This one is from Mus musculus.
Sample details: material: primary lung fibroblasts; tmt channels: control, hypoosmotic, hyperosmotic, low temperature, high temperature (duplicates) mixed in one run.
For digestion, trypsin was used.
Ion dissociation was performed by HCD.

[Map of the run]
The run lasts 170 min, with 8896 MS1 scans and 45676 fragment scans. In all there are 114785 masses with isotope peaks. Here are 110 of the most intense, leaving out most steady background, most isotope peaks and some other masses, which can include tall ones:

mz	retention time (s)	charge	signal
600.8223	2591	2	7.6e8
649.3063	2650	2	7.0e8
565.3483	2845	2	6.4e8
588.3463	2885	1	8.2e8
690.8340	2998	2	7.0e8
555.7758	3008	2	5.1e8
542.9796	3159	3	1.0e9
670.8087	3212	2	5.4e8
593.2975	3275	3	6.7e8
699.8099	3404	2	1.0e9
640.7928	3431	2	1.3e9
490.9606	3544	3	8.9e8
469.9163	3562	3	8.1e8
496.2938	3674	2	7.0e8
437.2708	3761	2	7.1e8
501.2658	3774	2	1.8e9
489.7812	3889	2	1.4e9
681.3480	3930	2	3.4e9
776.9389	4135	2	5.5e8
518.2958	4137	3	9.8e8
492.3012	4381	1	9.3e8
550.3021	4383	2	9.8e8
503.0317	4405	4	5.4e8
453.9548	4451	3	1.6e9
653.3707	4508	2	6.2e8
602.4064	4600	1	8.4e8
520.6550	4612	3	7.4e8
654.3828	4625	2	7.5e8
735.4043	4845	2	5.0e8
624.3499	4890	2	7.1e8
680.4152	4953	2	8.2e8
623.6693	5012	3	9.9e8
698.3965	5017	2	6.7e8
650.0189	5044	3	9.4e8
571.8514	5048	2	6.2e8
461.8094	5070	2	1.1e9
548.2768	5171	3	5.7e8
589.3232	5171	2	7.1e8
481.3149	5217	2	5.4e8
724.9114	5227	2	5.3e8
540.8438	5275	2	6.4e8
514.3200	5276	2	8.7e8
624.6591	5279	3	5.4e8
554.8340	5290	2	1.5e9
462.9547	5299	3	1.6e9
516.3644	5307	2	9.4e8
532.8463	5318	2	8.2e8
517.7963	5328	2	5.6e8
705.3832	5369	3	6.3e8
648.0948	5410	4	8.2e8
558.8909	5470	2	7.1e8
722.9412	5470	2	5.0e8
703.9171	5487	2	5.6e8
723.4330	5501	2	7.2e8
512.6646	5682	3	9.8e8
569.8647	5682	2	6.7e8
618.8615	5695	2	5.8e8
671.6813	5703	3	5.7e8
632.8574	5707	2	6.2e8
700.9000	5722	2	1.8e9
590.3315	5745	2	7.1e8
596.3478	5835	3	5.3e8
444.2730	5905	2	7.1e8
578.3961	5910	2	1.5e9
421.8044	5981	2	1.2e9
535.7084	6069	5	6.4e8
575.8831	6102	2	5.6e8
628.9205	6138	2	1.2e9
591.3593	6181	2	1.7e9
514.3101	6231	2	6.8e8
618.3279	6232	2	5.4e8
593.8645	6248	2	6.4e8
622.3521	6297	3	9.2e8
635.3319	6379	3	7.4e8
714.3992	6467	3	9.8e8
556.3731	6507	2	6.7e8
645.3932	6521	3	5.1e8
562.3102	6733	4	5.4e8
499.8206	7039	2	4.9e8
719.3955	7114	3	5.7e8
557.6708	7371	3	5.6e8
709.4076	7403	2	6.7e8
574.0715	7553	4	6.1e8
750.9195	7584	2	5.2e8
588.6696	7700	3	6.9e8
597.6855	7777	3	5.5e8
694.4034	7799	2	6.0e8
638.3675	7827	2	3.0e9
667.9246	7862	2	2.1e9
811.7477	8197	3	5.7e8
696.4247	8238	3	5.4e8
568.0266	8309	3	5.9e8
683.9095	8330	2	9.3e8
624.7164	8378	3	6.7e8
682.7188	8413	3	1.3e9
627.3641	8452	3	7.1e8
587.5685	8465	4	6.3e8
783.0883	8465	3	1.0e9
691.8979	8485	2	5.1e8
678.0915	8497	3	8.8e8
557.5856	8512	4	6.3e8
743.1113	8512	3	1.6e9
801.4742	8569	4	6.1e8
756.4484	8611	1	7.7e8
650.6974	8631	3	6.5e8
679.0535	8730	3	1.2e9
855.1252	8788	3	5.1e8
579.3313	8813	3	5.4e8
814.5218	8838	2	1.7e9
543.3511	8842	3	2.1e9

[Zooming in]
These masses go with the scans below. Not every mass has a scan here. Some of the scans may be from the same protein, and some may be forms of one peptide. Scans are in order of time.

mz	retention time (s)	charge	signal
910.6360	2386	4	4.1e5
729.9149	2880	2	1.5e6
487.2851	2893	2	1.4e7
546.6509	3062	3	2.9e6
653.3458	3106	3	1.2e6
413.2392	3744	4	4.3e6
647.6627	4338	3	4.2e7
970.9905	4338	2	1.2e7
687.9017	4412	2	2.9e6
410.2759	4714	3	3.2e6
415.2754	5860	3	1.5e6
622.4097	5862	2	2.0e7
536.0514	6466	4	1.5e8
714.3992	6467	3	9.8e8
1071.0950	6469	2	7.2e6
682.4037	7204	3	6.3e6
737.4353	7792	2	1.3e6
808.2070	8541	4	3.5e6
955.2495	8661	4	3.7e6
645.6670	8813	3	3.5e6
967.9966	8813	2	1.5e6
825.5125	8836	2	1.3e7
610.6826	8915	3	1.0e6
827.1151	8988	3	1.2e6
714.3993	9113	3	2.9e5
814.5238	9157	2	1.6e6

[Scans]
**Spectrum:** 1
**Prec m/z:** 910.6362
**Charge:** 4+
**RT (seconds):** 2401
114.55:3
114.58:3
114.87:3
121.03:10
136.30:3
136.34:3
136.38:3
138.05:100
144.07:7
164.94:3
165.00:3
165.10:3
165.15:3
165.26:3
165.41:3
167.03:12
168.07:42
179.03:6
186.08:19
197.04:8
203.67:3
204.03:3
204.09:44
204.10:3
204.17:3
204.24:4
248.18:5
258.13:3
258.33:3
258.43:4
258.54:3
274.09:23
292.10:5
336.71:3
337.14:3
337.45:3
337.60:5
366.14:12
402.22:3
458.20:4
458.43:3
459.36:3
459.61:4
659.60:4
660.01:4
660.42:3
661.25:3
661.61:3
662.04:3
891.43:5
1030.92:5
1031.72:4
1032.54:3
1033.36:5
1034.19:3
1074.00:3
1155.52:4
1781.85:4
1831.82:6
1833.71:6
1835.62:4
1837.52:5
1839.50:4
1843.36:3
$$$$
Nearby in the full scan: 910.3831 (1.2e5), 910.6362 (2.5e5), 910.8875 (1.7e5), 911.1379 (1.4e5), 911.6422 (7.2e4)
Interpretation: not identified

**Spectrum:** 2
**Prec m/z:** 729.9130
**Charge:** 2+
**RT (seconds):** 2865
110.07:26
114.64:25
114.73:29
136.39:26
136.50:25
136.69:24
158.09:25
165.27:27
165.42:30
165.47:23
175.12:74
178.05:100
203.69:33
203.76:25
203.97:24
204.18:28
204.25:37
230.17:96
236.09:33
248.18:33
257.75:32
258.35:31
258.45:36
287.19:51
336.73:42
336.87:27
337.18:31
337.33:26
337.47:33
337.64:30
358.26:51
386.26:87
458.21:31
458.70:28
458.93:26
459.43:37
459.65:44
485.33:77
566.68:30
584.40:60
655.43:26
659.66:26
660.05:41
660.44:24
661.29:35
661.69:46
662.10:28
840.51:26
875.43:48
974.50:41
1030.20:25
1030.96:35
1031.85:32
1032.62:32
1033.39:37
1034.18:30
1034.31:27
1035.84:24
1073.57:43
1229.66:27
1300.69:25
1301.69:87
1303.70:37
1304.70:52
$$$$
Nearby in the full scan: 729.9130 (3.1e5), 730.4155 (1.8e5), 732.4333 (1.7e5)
Interpretation: (tmt)-GVVVAGQSQTGAR (99%)
From: Ataxin-1-like (Atxn1l, P0C7T6)
Identified fragments: intact tag = 230.17; b2 = 386.26; b3 = 485.33; y1 = 175.12; b4 = 584.40; b1 = 287.19; a2 = 358.26; y9 = 875.43; y11 = 1073.57; y10 = 974.50; b5 = 655.43; b7 = 840.51; y1-17 = 158.09

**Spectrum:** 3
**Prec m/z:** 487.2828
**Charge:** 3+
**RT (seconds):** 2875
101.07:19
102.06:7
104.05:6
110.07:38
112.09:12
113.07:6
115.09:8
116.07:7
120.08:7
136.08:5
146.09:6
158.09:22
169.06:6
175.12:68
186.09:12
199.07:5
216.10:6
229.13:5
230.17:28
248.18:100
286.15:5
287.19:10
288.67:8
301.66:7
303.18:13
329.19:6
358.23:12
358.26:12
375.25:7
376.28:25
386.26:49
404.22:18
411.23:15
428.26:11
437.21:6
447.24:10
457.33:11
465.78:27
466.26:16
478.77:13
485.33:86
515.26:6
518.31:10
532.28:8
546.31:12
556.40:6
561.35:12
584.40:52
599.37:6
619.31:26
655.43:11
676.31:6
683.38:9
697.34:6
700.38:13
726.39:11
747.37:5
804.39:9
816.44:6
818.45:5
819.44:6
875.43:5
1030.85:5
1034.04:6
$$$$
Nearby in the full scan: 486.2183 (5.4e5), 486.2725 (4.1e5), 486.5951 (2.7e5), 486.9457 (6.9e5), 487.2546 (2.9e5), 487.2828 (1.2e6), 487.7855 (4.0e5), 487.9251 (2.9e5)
Interpretation: (tmt)-GVVVAGQSQTGAR as its M+1 isotope (90%)
From: Ataxin-1-like (Atxn1l, P0C7T6)
Identified fragments: b3 = 485.33; y1 = 175.12; b4 = 584.40; b2 = 386.26; intact tag = 230.17; y6 = 619.31; y1-17 = 158.09; immonium Q = 101.07; y4 = 404.22; y3 = 303.18; internal GQ = 186.09; immonium R-17 = 112.09; a2 = 358.26; b5 = 655.43; a3 = 457.33; b1 = 287.19; y8 = 804.39; y5 = 532.28; internal QS = 216.10; y5-17 = 515.26; a4 = 556.40; y9 = 875.43; y3-17 = 286.15; y2-17 = 229.13; y7 = 747.37

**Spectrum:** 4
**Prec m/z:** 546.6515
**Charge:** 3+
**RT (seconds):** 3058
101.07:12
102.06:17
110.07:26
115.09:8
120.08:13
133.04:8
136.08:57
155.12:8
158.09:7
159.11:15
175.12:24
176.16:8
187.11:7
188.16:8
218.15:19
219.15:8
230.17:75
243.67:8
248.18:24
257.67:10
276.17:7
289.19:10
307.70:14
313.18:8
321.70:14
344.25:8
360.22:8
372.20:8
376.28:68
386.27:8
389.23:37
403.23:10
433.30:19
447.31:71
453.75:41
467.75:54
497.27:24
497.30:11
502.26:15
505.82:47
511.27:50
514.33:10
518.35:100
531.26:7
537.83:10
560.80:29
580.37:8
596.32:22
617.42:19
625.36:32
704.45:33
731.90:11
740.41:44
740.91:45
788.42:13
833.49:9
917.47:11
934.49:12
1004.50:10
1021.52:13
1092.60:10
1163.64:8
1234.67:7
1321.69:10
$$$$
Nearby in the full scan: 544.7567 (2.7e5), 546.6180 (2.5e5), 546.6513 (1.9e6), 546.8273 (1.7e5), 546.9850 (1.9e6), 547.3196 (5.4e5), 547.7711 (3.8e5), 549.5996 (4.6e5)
Interpretation: (tmt)-RQQYESVAAK(tmt) (99%)
From: Vimentin (Vim, P20152)
Identified fragments: y3 = 518.35; intact tag = 230.17; y2 = 447.31; y1 = 376.28; immonium Y = 136.08; b5^2+ = 467.75; b6^2+ = 511.27; y5 = 704.45; b3-17 = 625.36; b7^2+ = 560.80; b8^2+ = 596.32; y4 = 617.42; immonium E = 102.06; b6-18^2+ = 502.26; internal SV-28 = 159.11; b3^2+ = 321.70; b6 = 1021.52; b4-17 = 788.42; b5 = 934.49; immonium Q = 101.07; b5-17 = 917.47; b2-17 = 497.30; b6-17 = 1004.50; b2 = 514.33; b4^2+ = 403.23; b2^2+ = 257.67; y6 = 833.49; b3-17^2+ = 313.18; b1 = 386.27; internal SV = 187.11; y9-18 = 1234.67

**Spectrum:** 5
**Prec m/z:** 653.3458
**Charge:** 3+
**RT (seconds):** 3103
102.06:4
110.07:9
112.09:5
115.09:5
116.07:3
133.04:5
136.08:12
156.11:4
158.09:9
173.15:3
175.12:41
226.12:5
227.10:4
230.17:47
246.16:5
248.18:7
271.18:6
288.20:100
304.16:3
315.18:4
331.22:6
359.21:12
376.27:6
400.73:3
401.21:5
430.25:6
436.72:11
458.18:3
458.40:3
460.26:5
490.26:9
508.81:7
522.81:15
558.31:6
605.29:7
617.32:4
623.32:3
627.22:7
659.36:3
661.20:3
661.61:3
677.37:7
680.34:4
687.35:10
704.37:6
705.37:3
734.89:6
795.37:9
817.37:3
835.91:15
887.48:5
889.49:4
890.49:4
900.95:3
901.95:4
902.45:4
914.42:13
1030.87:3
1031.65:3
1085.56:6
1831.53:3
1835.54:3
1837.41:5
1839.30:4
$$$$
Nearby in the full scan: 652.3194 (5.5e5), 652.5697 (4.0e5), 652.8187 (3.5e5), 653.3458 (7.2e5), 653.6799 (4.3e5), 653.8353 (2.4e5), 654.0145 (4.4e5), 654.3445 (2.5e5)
Interpretation: (tmt)-EAQEK(tmt)PPDDSDLR (99%)
From: Rho GTPase-activating protein 18 (Arhgap18, Q8K0Q5)
Identified fragments: y2 = 288.20; intact tag = 230.17; y1 = 175.12; b5^2+ = 522.81; b11^2+ = 835.91; y8 = 914.42; b1 = 359.21; b4 = 687.35; y4 = 490.26; y1-17 = 158.09; y5 = 605.29; b8^2+ = 677.37; internal PPDDSD = 627.22; b2 = 430.25; a1 = 331.22; b9^2+ = 734.89; y2-17 = 271.18; b3 = 558.31; immonium R-17 = 112.09; immonium E = 102.06; y7 = 817.37; a4 = 659.36

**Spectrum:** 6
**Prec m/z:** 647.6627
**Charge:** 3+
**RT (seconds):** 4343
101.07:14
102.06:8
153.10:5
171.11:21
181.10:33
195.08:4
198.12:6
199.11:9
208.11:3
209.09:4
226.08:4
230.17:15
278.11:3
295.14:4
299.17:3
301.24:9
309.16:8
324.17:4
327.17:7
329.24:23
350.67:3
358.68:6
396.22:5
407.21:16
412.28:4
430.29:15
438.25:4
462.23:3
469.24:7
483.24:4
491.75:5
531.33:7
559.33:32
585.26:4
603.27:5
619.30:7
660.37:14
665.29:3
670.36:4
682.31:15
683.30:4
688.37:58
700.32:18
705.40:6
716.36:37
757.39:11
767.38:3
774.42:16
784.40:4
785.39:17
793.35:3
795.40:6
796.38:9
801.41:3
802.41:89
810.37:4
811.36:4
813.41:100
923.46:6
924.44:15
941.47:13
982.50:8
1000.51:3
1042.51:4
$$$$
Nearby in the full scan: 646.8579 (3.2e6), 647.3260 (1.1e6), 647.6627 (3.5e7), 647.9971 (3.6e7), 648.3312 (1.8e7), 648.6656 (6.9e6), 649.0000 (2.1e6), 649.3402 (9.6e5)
Interpretation: (tmt)-VTEENPTQPPSREDL (99%)
From: Protein disulfide isomerase Creld2 (Creld2, Q9CYA0)
Identified fragments: y7 = 813.41; b5 = 802.41; b4 = 688.37; y6 = 716.36; internal PT-18 = 181.10; b3 = 559.33; b1 = 329.24; internal PT-28 = 171.11; b5-17 = 785.39; y7^2+ = 407.21; a5 = 774.42; intact tag = 230.17; y8-17 = 924.44; b2 = 430.29; internal PPSRED = 682.31; a4 = 660.37; immonium Q = 101.07; y8 = 941.47; internal PT = 199.11; a1 = 301.24; y7-17 = 796.38; immonium E = 102.06; internal PTQ-18 = 309.16; b7-18 = 982.50; internal PTQ = 327.17; a3 = 531.33; y5 = 619.30; y7-18 = 795.40; y8-18 = 923.46; y6^2+ = 358.68; b5-18 = 784.40; b4-18 = 670.36; internal PSRED = 585.26; internal PPSR = 438.25; y9 = 1042.51; b2-18 = 412.28; b7 = 1000.51; y8-18^2+ = 462.23

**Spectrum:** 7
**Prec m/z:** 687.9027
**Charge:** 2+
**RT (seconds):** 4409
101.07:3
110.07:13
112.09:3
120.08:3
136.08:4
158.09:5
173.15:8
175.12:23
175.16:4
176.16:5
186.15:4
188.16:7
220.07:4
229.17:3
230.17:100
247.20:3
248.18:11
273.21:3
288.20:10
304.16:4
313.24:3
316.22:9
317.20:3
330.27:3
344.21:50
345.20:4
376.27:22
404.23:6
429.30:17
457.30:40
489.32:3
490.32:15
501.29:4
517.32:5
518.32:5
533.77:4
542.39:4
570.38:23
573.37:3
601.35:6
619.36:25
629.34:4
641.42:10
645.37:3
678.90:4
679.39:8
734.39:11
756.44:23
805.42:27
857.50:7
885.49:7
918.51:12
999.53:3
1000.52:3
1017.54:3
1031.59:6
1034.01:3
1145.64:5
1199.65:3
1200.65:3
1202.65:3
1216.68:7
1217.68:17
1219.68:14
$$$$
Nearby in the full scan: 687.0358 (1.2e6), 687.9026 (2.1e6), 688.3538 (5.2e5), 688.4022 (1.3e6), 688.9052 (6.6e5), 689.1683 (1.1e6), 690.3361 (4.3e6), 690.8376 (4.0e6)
Interpretation: (tmt)-NLIADENK(tmt) (99%)
From: Terminal uridylyltransferase 4 (Tut4, B2RX14)
Identified fragments: intact tag = 230.17; b1 = 344.21; b2 = 457.30; y5 = 805.42; y3 = 619.36; b3 = 570.38; b5 = 756.44; y1 = 376.27; a2 = 429.30; y2 = 490.32; y6 = 918.51; y4 = 734.39; b4 = 641.42; a1 = 316.22; precursor-17^2+ = 679.39; b6 = 885.49; y7 = 1031.59; y3-18 = 601.35; a3 = 542.39; precursor-18^2+ = 678.90; b7 = 999.53

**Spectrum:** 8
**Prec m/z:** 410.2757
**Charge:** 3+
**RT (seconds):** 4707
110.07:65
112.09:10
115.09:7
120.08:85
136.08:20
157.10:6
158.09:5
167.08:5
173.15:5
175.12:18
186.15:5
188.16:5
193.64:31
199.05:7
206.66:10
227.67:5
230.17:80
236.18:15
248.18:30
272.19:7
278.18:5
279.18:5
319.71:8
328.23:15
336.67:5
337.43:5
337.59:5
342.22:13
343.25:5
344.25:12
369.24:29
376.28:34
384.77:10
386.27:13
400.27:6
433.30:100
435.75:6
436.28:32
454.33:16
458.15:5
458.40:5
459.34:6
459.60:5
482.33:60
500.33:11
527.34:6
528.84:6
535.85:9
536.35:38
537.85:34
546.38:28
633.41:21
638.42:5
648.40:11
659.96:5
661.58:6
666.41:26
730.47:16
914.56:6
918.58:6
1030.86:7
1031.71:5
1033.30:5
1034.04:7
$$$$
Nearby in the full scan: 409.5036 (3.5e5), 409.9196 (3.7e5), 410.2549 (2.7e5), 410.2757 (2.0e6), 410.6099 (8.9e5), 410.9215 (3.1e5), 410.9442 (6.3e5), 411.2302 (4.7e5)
Interpretation: (tmt)-RLPSLGK(tmt) (99%)
From: Terminal uridylyltransferase 4 (Tut4, B2RX14)
Identified fragments: y2 = 433.30; intact tag = 230.17; b2-17 = 482.33; y1 = 376.28; b1^2+ = 193.64; y3 = 546.38; b4-17 = 666.41; y4 = 633.41; y5 = 730.47; b4^2+ = 342.22; b1 = 386.27; immonium R-17 = 112.09

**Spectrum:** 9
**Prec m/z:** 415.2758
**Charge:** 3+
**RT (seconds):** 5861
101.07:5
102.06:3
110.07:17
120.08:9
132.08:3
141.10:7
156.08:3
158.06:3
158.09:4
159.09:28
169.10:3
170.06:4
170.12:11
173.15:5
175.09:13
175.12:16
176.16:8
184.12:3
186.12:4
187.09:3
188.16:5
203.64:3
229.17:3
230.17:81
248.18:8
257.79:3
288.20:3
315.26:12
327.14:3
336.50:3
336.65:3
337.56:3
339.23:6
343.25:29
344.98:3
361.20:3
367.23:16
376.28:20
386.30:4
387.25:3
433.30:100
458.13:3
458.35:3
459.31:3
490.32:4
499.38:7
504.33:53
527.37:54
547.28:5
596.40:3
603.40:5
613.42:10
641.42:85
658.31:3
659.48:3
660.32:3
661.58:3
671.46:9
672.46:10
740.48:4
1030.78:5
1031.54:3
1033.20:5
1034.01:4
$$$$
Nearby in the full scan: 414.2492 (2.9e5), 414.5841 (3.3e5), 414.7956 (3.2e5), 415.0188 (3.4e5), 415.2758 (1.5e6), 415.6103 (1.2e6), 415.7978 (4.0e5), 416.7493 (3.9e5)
Interpretation: (tmt)-IALNVAGK(tmt) (99%)
From: TBC1 domain family member 23 (Tbc1d23, Q8K0F1)
Identified fragments: y2 = 433.30; b4 = 641.42; intact tag = 230.17; b3 = 527.37; y3 = 504.33; b1 = 343.25; y1 = 376.28; a1 = 315.26; a4 = 613.42; a3 = 499.38; y4 = 603.40; a2 = 386.30; b5 = 740.48

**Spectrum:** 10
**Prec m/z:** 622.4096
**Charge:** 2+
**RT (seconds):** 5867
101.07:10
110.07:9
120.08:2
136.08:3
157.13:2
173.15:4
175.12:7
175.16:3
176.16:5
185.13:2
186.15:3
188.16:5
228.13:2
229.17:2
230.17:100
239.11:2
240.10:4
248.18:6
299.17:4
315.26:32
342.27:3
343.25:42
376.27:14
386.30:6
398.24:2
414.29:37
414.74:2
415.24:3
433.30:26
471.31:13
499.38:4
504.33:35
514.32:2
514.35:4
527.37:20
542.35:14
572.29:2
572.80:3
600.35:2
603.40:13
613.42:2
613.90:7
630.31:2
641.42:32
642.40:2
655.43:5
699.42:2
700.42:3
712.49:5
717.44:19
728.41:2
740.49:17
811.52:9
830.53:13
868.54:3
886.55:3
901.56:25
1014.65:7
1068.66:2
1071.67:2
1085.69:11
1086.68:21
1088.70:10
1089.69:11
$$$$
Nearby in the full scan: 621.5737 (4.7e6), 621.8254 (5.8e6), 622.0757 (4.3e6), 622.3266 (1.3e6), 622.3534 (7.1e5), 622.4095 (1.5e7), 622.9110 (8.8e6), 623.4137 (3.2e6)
Same neutral mass as scan 9, in a different charge state and at about the same time. The peaks in common include that scan's b1, b3, b4, b5, y1, y2, y3 and y4.
Interpretation: (tmt)-IALNVAGK(tmt) (99%)
From: TBC1 domain family member 23 (Tbc1d23, Q8K0F1)
Identified fragments: intact tag = 230.17; b1 = 343.25; b2 = 414.29; y3 = 504.33; a1 = 315.26; b4 = 641.42; y2 = 433.30; y7 = 901.56; b3 = 527.37; y5 = 717.44; b5 = 740.49; y1 = 376.27; y6 = 830.53; y4 = 603.40; b6 = 811.52; precursor-17^2+ = 613.90; a2 = 386.30; a5 = 712.49; internal ALN = 299.17; a3 = 499.38; b7 = 868.54; y5-17 = 700.42; a4 = 613.42; internal ALNV = 398.24; internal AL-28 = 157.13; internal AL = 185.13; internal LN = 228.13

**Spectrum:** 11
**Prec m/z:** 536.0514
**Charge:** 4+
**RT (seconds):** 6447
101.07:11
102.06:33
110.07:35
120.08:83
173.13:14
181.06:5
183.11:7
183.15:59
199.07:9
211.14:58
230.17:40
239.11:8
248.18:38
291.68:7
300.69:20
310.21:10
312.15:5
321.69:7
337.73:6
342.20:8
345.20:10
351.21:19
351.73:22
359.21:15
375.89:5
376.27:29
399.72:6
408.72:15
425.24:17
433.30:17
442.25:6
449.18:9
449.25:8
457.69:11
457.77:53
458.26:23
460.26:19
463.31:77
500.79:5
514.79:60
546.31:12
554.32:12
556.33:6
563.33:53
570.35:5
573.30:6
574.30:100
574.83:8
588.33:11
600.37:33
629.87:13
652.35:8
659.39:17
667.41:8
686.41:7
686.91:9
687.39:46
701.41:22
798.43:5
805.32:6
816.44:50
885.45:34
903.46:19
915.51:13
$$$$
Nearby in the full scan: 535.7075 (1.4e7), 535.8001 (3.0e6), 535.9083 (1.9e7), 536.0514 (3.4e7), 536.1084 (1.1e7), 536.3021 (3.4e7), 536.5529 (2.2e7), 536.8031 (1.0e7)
Interpretation: (tmt)-ETNLESLPLVDTHSK(tmt) (99%)
From: Vimentin (Vim, P20152)
Identified fragments: b3 = 574.30; y2 = 463.31; internal LP-28 = 183.15; internal LP = 211.14; y8^2+ = 563.33; b5 = 816.44; b4 = 687.39; intact tag = 230.17; immonium H = 110.07; b6-18 = 885.45; y3 = 600.37; immonium E = 102.06; y1 = 376.27; y6^2+ = 458.26; y4 = 701.41; y3^2+ = 300.69; b2 = 460.26; b6 = 903.46; y4^2+ = 351.21; a4 = 659.39; internal PLVD = 425.24; b1 = 359.21; y5^2+ = 408.72; y6 = 915.51; a3 = 546.31; y8-18^2+ = 554.32; internal PLV = 310.21; y6-18^2+ = 449.25; internal TH = 239.11; y4-18^2+ = 342.20; y3-18^2+ = 291.68; b2-18 = 442.25; y5-18^2+ = 399.72; y8^3+ = 375.89

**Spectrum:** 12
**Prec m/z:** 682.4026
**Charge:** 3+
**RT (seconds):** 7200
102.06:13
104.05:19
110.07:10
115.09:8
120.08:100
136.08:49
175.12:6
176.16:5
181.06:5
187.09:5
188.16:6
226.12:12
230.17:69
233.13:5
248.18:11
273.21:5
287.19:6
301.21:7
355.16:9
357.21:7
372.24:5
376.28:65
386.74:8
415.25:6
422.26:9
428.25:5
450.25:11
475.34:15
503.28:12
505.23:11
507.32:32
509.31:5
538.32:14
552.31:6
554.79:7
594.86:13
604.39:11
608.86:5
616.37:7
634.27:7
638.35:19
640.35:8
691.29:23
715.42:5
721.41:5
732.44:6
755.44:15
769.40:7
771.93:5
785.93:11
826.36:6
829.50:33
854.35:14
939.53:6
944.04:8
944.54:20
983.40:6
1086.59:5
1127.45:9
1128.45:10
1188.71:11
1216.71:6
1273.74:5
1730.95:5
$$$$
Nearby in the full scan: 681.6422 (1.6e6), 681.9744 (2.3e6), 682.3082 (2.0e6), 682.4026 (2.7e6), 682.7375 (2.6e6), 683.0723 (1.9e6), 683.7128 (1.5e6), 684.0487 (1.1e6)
Interpretation: (tmt)-AAMLRPSFIPQEVK(tmt) (99%)
From: Ataxin-1-like (Atxn1l, P0C7T6)
Identified fragments: immonium F = 120.08; intact tag = 230.17; y1 = 376.28; y5 = 829.50; immonium M = 104.05; y2 = 475.34; b5-17 = 755.44; immonium E = 102.06; internal PQ = 226.12; b3 = 503.28; b12^2+ = 785.93; a9 = 1188.71; y3 = 604.39; internal PQE = 355.16; b5^2+ = 386.74; b1 = 301.21; b4 = 616.37; b7-17 = 939.53; y4 = 732.44; b9 = 1216.71; b8^2+ = 552.31; y5^2+ = 415.25; a1 = 273.21; b2 = 372.24; b9^2+ = 608.86; b11^2+ = 721.41; y9 = 1273.74; y10^2+ = 715.42; b8-17 = 1086.59
Probably co-isolated: (tmt)-C(cam)DEGYESGFMMMK(tmt), 3+, precursor 681.64. Ions: b2 = 505.23; y2 = 507.32; b3 = 634.27; y3 = 638.35; b4 = 691.29; y4 = 769.40; b5 = 854.35; b6 = 983.40; b8 = 1127.45

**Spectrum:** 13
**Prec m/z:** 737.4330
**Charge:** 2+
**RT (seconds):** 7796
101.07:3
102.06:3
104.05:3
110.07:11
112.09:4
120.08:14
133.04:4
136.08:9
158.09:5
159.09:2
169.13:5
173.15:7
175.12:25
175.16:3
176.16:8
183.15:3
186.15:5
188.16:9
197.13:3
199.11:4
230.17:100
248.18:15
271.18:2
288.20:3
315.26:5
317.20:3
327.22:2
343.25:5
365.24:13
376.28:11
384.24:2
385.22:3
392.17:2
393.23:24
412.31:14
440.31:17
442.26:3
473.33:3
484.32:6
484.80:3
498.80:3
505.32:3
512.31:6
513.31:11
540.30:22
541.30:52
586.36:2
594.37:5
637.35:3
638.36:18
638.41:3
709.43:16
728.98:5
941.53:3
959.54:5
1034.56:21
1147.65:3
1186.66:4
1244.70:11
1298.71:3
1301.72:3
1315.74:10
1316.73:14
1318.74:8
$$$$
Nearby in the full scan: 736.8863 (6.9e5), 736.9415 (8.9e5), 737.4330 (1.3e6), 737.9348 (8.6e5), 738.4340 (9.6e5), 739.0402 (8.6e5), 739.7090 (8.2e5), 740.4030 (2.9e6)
Interpretation: (tmt)-PLPTFSSLNLR (99%)
From: Vimentin (Vim, P20152)
Identified fragments: intact tag = 230.17; y1 = 175.12; y9 = 1034.56; b2 = 440.31; a2 = 412.31; immonium F = 120.08; y1-17 = 158.09; b7 = 959.54; immonium R-17 = 112.09; b9 = 1186.66; b7-18 = 941.53; y10 = 1147.65; y2 = 288.20; y3-17 = 385.22; b4 = 638.41; y2-17 = 271.18; b1 = 327.22; y3-18 = 384.24

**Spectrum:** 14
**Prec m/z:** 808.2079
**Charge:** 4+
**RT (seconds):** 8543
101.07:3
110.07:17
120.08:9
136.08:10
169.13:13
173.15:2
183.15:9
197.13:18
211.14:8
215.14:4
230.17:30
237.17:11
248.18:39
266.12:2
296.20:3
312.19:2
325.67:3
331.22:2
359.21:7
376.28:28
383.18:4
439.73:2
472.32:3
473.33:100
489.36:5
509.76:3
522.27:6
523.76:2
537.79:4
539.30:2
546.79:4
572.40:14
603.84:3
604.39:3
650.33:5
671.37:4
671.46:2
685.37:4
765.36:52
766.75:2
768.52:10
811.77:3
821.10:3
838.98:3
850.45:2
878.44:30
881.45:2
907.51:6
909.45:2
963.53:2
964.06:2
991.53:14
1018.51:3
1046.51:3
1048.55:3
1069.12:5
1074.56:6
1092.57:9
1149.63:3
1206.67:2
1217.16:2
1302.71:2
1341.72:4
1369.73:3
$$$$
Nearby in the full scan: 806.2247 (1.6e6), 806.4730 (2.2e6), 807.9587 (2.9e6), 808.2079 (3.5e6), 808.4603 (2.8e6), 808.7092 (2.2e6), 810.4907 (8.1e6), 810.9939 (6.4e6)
Interpretation: (tmt)-EYQDLLNVK(tmt)M(ox)ALDIEIATYRK(tmt) (90%)
From: Vimentin (Vim, P20152)
Identified fragments: b4 = 765.36; b5 = 878.44; intact tag = 230.17; y1 = 376.28; b6 = 991.53; immonium Y = 136.08; b1 = 359.21; b2 = 522.27; b3 = 650.33; immonium Q = 101.07; a1 = 331.22; a5 = 850.45; a6 = 963.53

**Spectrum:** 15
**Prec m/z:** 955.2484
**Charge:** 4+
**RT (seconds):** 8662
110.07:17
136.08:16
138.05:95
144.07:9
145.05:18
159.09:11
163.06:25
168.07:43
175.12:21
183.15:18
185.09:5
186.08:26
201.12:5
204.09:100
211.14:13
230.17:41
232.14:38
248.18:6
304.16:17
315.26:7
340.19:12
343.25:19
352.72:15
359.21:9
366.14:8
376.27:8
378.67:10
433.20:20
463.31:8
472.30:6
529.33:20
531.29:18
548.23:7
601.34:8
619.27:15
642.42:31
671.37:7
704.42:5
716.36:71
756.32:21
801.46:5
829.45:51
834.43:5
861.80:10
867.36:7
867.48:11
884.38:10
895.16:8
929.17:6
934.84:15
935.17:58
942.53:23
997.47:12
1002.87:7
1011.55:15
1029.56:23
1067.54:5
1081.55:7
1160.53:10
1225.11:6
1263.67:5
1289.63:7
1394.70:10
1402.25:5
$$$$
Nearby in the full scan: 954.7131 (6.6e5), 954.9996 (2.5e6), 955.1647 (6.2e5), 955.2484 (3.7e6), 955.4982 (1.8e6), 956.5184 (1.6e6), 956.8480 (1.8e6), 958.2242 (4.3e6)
Interpretation: no confident match

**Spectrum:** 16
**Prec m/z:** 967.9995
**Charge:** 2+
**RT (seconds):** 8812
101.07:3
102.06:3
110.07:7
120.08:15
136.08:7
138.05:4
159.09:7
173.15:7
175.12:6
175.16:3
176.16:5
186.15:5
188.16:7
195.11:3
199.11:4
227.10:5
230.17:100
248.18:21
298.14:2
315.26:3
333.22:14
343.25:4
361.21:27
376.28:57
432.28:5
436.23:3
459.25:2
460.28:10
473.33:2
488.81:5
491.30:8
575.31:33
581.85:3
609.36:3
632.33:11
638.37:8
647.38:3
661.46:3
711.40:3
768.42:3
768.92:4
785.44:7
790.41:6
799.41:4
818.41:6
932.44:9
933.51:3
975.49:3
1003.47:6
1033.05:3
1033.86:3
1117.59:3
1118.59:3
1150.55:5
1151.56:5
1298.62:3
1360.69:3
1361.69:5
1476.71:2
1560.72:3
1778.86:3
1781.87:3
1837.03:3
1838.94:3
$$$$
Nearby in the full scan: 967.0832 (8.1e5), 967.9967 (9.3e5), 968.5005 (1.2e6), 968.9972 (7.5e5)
Interpretation: (tmt)-MVDGWNAFFFDK(tmt) (99%)
From: Terminal uridylyltransferase 4 (Tut4, B2RX14)
Identified fragments: intact tag = 230.17; y1 = 376.28; b3 = 575.31; b1 = 361.21; immonium F = 120.08; a1 = 333.22; b4 = 632.33; b2 = 460.28; y3 = 638.37; y2 = 491.30; immonium W = 159.09; y4 = 785.44; a5 = 790.41; b5 = 818.41; a2 = 432.28; b8 iso1 = 1151.56; b8 = 1150.55; y7 iso1 = 1118.59; y9 = 1360.69; y7 = 1117.59

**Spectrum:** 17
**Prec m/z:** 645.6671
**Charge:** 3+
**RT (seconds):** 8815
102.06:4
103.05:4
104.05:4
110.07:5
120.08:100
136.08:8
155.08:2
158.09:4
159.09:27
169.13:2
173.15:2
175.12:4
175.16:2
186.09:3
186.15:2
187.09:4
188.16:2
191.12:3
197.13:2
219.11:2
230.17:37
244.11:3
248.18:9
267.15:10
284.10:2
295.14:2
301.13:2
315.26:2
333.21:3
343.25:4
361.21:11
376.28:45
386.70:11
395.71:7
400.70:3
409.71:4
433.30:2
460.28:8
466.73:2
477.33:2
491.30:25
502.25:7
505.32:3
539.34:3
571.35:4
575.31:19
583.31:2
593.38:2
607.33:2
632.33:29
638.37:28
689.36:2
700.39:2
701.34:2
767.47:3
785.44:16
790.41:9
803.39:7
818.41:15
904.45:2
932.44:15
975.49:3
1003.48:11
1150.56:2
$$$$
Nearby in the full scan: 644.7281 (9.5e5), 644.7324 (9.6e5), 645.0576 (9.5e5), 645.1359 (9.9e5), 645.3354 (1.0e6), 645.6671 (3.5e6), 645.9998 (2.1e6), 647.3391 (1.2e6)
The same neutral mass as scan 16, in a different charge state and at about the same time. The peaks in common include scan 16's b3, b4, b5, b8, y1, y2, y3 and y4.
Interpretation: (tmt)-MVDGWNAFFFDK(tmt) (99%)
From: Terminal uridylyltransferase 4 (Tut4, B2RX14)
Identified fragments: immonium F = 120.08; y1 = 376.28; intact tag = 230.17; b4 = 632.33; y3 = 638.37; immonium W = 159.09; y2 = 491.30; b3 = 575.31; y4 = 785.44; b5 = 818.41; b6 = 932.44; b7 = 1003.48; b1 = 361.21; internal FF-28 = 267.15; a5 = 790.41; b2 = 460.28; immonium M = 104.05; internal NA-28 = 158.09; a1 = 333.21; a7 = 975.49; internal GW = 244.11; internal NA = 186.09; internal AF-28 = 191.12; a6 = 904.45; internal WN = 301.13; internal AF = 219.11; b8 = 1150.56; internal FF = 295.14

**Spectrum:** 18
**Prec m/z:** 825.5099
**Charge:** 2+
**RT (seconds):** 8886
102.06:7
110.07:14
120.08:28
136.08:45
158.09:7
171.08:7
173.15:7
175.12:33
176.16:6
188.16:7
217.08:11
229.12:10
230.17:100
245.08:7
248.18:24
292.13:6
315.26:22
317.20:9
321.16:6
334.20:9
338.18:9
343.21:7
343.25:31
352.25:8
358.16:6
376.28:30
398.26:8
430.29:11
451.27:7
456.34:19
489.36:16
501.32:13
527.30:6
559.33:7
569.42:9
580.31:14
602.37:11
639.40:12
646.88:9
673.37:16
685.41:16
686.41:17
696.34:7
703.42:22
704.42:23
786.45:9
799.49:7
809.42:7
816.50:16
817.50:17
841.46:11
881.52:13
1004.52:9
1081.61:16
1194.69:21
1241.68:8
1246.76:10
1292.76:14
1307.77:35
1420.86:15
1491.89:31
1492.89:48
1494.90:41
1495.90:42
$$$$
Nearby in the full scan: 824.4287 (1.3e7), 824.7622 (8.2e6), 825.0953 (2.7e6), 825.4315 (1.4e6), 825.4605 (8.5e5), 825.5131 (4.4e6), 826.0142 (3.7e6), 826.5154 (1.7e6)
Interpretation: (tmt)-ILLAELEQLK(tmt), carrying a sodium ion in place of a proton (+21.982 Da) at an undetermined site (90%)
From: Vimentin (Vim, P20152)
Identified fragments: intact tag = 230.17; y9 = 1307.77; b1 = 343.25; y1 = 376.28; a1 = 315.26; y8 = 1194.69; b2 = 456.34; precursor-18^2+ = 816.50; y7 = 1081.61; y2 = 489.36; y5 = 881.52; b3 = 569.42; immonium E = 102.06

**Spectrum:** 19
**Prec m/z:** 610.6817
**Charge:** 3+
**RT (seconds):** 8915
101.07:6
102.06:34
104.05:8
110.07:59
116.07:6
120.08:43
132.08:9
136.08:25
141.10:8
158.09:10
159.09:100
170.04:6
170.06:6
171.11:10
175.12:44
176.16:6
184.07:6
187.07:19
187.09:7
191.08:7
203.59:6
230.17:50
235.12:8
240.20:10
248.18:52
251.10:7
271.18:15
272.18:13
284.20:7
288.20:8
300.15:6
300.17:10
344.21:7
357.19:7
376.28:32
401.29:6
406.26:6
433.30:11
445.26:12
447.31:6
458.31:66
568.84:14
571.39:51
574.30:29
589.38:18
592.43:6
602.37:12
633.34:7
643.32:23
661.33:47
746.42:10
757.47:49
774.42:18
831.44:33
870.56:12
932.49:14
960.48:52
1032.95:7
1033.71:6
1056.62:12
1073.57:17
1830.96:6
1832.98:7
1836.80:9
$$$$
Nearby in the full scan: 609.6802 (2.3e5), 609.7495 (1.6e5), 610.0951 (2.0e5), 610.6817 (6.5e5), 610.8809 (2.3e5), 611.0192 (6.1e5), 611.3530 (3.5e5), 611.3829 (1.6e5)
Interpretation: (tmt)-NTESLGELWLGLLR (99%)
From: Terminal uridylyltransferase 4 (Tut4, B2RX14)
Identified fragments: immonium W = 159.09; y4 = 458.31; b7 = 960.48; y5 = 571.39; intact tag = 230.17; y6 = 757.47; b4 = 661.33; y1 = 175.12; immonium E = 102.06; b6 = 831.44; b3 = 574.30; b4-18 = 643.32; internal GE = 187.07; b5 = 774.42; b8 = 1073.57; y2-17 = 271.18; a7 = 932.49; internal LW-28 = 272.18; y7 = 870.56; y9 = 1056.62; b2 = 445.26; internal LW = 300.17; a5 = 746.42; internal LG = 171.11; y1-17 = 158.09; y2 = 288.20; b1 = 344.21; internal LGL = 284.20; a4 = 633.34; internal WLG = 357.19; internal LGE = 300.15; y3 = 401.29

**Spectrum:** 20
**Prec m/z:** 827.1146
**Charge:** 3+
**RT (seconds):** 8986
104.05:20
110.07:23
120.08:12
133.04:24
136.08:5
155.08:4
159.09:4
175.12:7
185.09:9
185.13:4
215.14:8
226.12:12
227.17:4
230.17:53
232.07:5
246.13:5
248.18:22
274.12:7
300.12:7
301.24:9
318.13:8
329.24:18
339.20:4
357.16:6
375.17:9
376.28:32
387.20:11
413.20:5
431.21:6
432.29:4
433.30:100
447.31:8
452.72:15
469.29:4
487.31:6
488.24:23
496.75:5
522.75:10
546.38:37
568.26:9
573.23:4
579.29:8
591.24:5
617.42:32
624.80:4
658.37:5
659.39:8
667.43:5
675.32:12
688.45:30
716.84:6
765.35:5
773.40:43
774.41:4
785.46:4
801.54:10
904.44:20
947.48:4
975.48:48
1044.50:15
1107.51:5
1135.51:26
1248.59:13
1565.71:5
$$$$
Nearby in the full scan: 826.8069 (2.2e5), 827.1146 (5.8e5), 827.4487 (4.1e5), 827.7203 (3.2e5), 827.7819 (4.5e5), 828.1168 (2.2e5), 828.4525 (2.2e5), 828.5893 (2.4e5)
Interpretation: (tmt)-VSAGNDMAC(cam)LTTDLLAALGK(tmt) (99%)
From: Terminal uridylyltransferase 4 (Tut4, B2RX14)
Identified fragments: y2 = 433.30; intact tag = 230.17; b8 = 975.48; b6 = 773.40; y3 = 546.38; y4 = 617.42; y1 = 376.28; y5 = 688.45; b9 = 1135.51; immonium C(cam) = 133.04; b7 = 904.44; immonium M = 104.05; b1 = 329.24; b10 = 1248.59; y6 = 801.54; a1 = 301.24; internal C(cam)LT = 375.17; internal TTD = 318.13; internal LT = 215.14; internal TTD-18 = 300.12; internal C(cam)L = 274.12; internal C(cam)LT-18 = 357.16; internal LTTD = 431.21; b3 = 487.31; internal AC(cam) = 232.07; internal C(cam)L-28 = 246.13; a9 = 1107.51; b13 = 1565.71; b5 = 658.37; b3-18 = 469.29; internal LA = 185.13; a8 = 947.48; internal LL = 227.17

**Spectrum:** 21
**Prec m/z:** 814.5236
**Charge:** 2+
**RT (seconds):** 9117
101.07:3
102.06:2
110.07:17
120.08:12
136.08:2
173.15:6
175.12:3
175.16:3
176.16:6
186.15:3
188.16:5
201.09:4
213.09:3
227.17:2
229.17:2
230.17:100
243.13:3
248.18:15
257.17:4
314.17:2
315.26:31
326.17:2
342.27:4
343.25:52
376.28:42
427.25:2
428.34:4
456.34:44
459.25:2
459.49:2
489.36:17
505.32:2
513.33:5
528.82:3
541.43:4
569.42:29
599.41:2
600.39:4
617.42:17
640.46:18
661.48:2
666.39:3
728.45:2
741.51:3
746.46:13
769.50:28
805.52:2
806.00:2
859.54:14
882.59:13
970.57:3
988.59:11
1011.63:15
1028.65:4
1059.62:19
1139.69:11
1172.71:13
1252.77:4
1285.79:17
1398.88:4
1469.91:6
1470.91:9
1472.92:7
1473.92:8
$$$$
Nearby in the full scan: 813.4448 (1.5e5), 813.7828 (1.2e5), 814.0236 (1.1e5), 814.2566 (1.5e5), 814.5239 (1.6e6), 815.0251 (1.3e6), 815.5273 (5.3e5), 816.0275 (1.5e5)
Against scan 18, the neutral mass is about 21.97 Da lighter. The peaks in common include scan 18's b1, b2, b3, y1 and y2. Moved by the same mass: scan 18's y5 to 859.54, y7 to 1059.62, y8 to 1172.71, y9 to 1285.79.
Interpretation: (tmt)-ILLAELEQLK(tmt) (99%)
From: Vimentin (Vim, P20152)
Identified fragments: intact tag = 230.17; b1 = 343.25; b2 = 456.34; y1 = 376.28; a1 = 315.26; b3 = 569.42; b5 = 769.50; y7 = 1059.62; b4 = 640.46; y3 = 617.42; y9 = 1285.79; y2 = 489.36; b7 = 1011.63; y5 = 859.54; y4 = 746.46; b6 = 882.59; y8 = 1172.71; y6 = 988.59; b8 = 1139.69; a2 = 428.34; b9 = 1252.77; y3-17 = 600.39; a3 = 541.43; internal AE = 201.09; a5 = 741.51; immonium Q = 101.07; internal EL = 243.13; y6-18 = 970.57; precursor-17^2+ = 806.00; y4-18 = 728.45; immonium E = 102.06; internal LAE = 314.17; y3-18 = 599.41; internal LLAE = 427.25; internal LL = 227.17; precursor-18^2+ = 805.52

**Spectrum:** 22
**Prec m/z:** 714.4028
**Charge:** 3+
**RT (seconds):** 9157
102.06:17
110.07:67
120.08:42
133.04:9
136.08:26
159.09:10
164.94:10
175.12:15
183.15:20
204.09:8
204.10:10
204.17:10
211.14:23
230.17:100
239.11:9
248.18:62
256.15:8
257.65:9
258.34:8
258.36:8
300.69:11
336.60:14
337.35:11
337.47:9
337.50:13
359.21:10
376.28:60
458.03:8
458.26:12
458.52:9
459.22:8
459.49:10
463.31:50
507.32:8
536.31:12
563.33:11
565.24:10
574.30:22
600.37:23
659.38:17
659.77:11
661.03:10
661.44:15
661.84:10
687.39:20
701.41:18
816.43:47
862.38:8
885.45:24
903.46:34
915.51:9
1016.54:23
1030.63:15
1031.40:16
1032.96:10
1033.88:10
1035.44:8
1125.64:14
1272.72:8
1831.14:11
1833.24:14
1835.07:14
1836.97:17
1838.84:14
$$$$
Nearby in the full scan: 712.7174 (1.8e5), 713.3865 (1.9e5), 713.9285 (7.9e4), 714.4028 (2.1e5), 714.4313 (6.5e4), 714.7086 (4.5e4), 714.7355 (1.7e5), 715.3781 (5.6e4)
The same neutral mass as scan 11, at another charge, but 45 min later. The peaks in common include that scan's y1, y2, y3, y3^2+, y4, y6, y6^2+ and y8^2+.
Interpretation: (tmt)-ETNLESLPLVDTHSK(tmt) (99%)
From: Vimentin (Vim, P20152)
Identified fragments: intact tag = 230.17; immonium H = 110.07; y1 = 376.28; y2 = 463.31; b5 = 816.43; b6 = 903.46; b6-18 = 885.45; y3 = 600.37; b7 = 1016.54; b3 = 574.30; b4 = 687.39; y4 = 701.41; immonium E = 102.06; y8 = 1125.64; y6^2+ = 458.26; y8^2+ = 563.33; y3^2+ = 300.69; b1 = 359.21; y6 = 915.51

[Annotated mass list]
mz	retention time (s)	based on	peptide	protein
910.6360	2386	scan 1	not assigned	-
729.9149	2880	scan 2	(tmt)-GVVVAGQSQTGAR	Atxn1l
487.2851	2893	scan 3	(tmt)-GVVVAGQSQTGAR as its M+1 isotope	Atxn1l
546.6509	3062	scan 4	(tmt)-RQQYESVAAK(tmt)	Vim
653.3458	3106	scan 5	(tmt)-EAQEK(tmt)PPDDSDLR	Arhgap18
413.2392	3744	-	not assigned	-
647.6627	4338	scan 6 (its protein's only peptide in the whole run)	(tmt)-VTEENPTQPPSREDL	Creld2 (rests on one peptide)
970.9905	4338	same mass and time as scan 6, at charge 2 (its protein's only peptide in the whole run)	(tmt)-VTEENPTQPPSREDL	Creld2 (rests on one peptide)
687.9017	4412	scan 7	(tmt)-NLIADENK(tmt)	Tut4
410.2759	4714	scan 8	(tmt)-RLPSLGK(tmt)	Tut4
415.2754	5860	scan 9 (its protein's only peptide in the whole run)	(tmt)-IALNVAGK(tmt)	Tbc1d23 (rests on one peptide)
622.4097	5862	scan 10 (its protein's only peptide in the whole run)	(tmt)-IALNVAGK(tmt)	Tbc1d23 (rests on one peptide)
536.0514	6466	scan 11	(tmt)-ETNLESLPLVDTHSK(tmt)	Vim
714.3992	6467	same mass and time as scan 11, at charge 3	(tmt)-ETNLESLPLVDTHSK(tmt)	Vim
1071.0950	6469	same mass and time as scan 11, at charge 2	(tmt)-ETNLESLPLVDTHSK(tmt)	Vim
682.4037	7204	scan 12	(tmt)-AAMLRPSFIPQEVK(tmt)	Atxn1l
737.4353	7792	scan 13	(tmt)-PLPTFSSLNLR	Vim
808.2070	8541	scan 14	(tmt)-EYQDLLNVK(tmt)M(ox)ALDIEIATYRK(tmt)	Vim
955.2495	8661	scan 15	not assigned	-
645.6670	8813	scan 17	(tmt)-MVDGWNAFFFDK(tmt)	Tut4
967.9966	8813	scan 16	(tmt)-MVDGWNAFFFDK(tmt)	Tut4
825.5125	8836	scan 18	(tmt)-ILLAELEQLK(tmt) and a sodium ion in place of a proton (+21.982 Da), position not fixed by the fragments	Vim
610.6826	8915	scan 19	(tmt)-NTESLGELWLGLLR	Tut4
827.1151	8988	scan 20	(tmt)-VSAGNDMAC(cam)LTTDLLAALGK(tmt)	Tut4
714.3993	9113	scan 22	(tmt)-ETNLESLPLVDTHSK(tmt)	Vim
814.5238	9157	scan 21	(tmt)-ILLAELEQLK(tmt)	Vim

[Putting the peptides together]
- Scans 2, 3 and 12: 2 peptides of Ataxin-1-like (Atxn1l, P0C7T6). These scans cover residues 48-60 and 663-676 of its 687 residues.
- Scans 4, 11, 13, 14, 18, 21 and 22: 5 peptides of Vimentin (Vim, P20152). These scans cover residues 130-139, 273-282, 382-402 and 414-439 of its 466 residues.
- Scans 7, 8, 16, 17, 19 and 20: 5 peptides of Terminal uridylyltransferase 4 (Tut4, B2RX14). These scans cover residues 489-508, 601-608, 1173-1184 and 1191-1211 of its 1644 residues.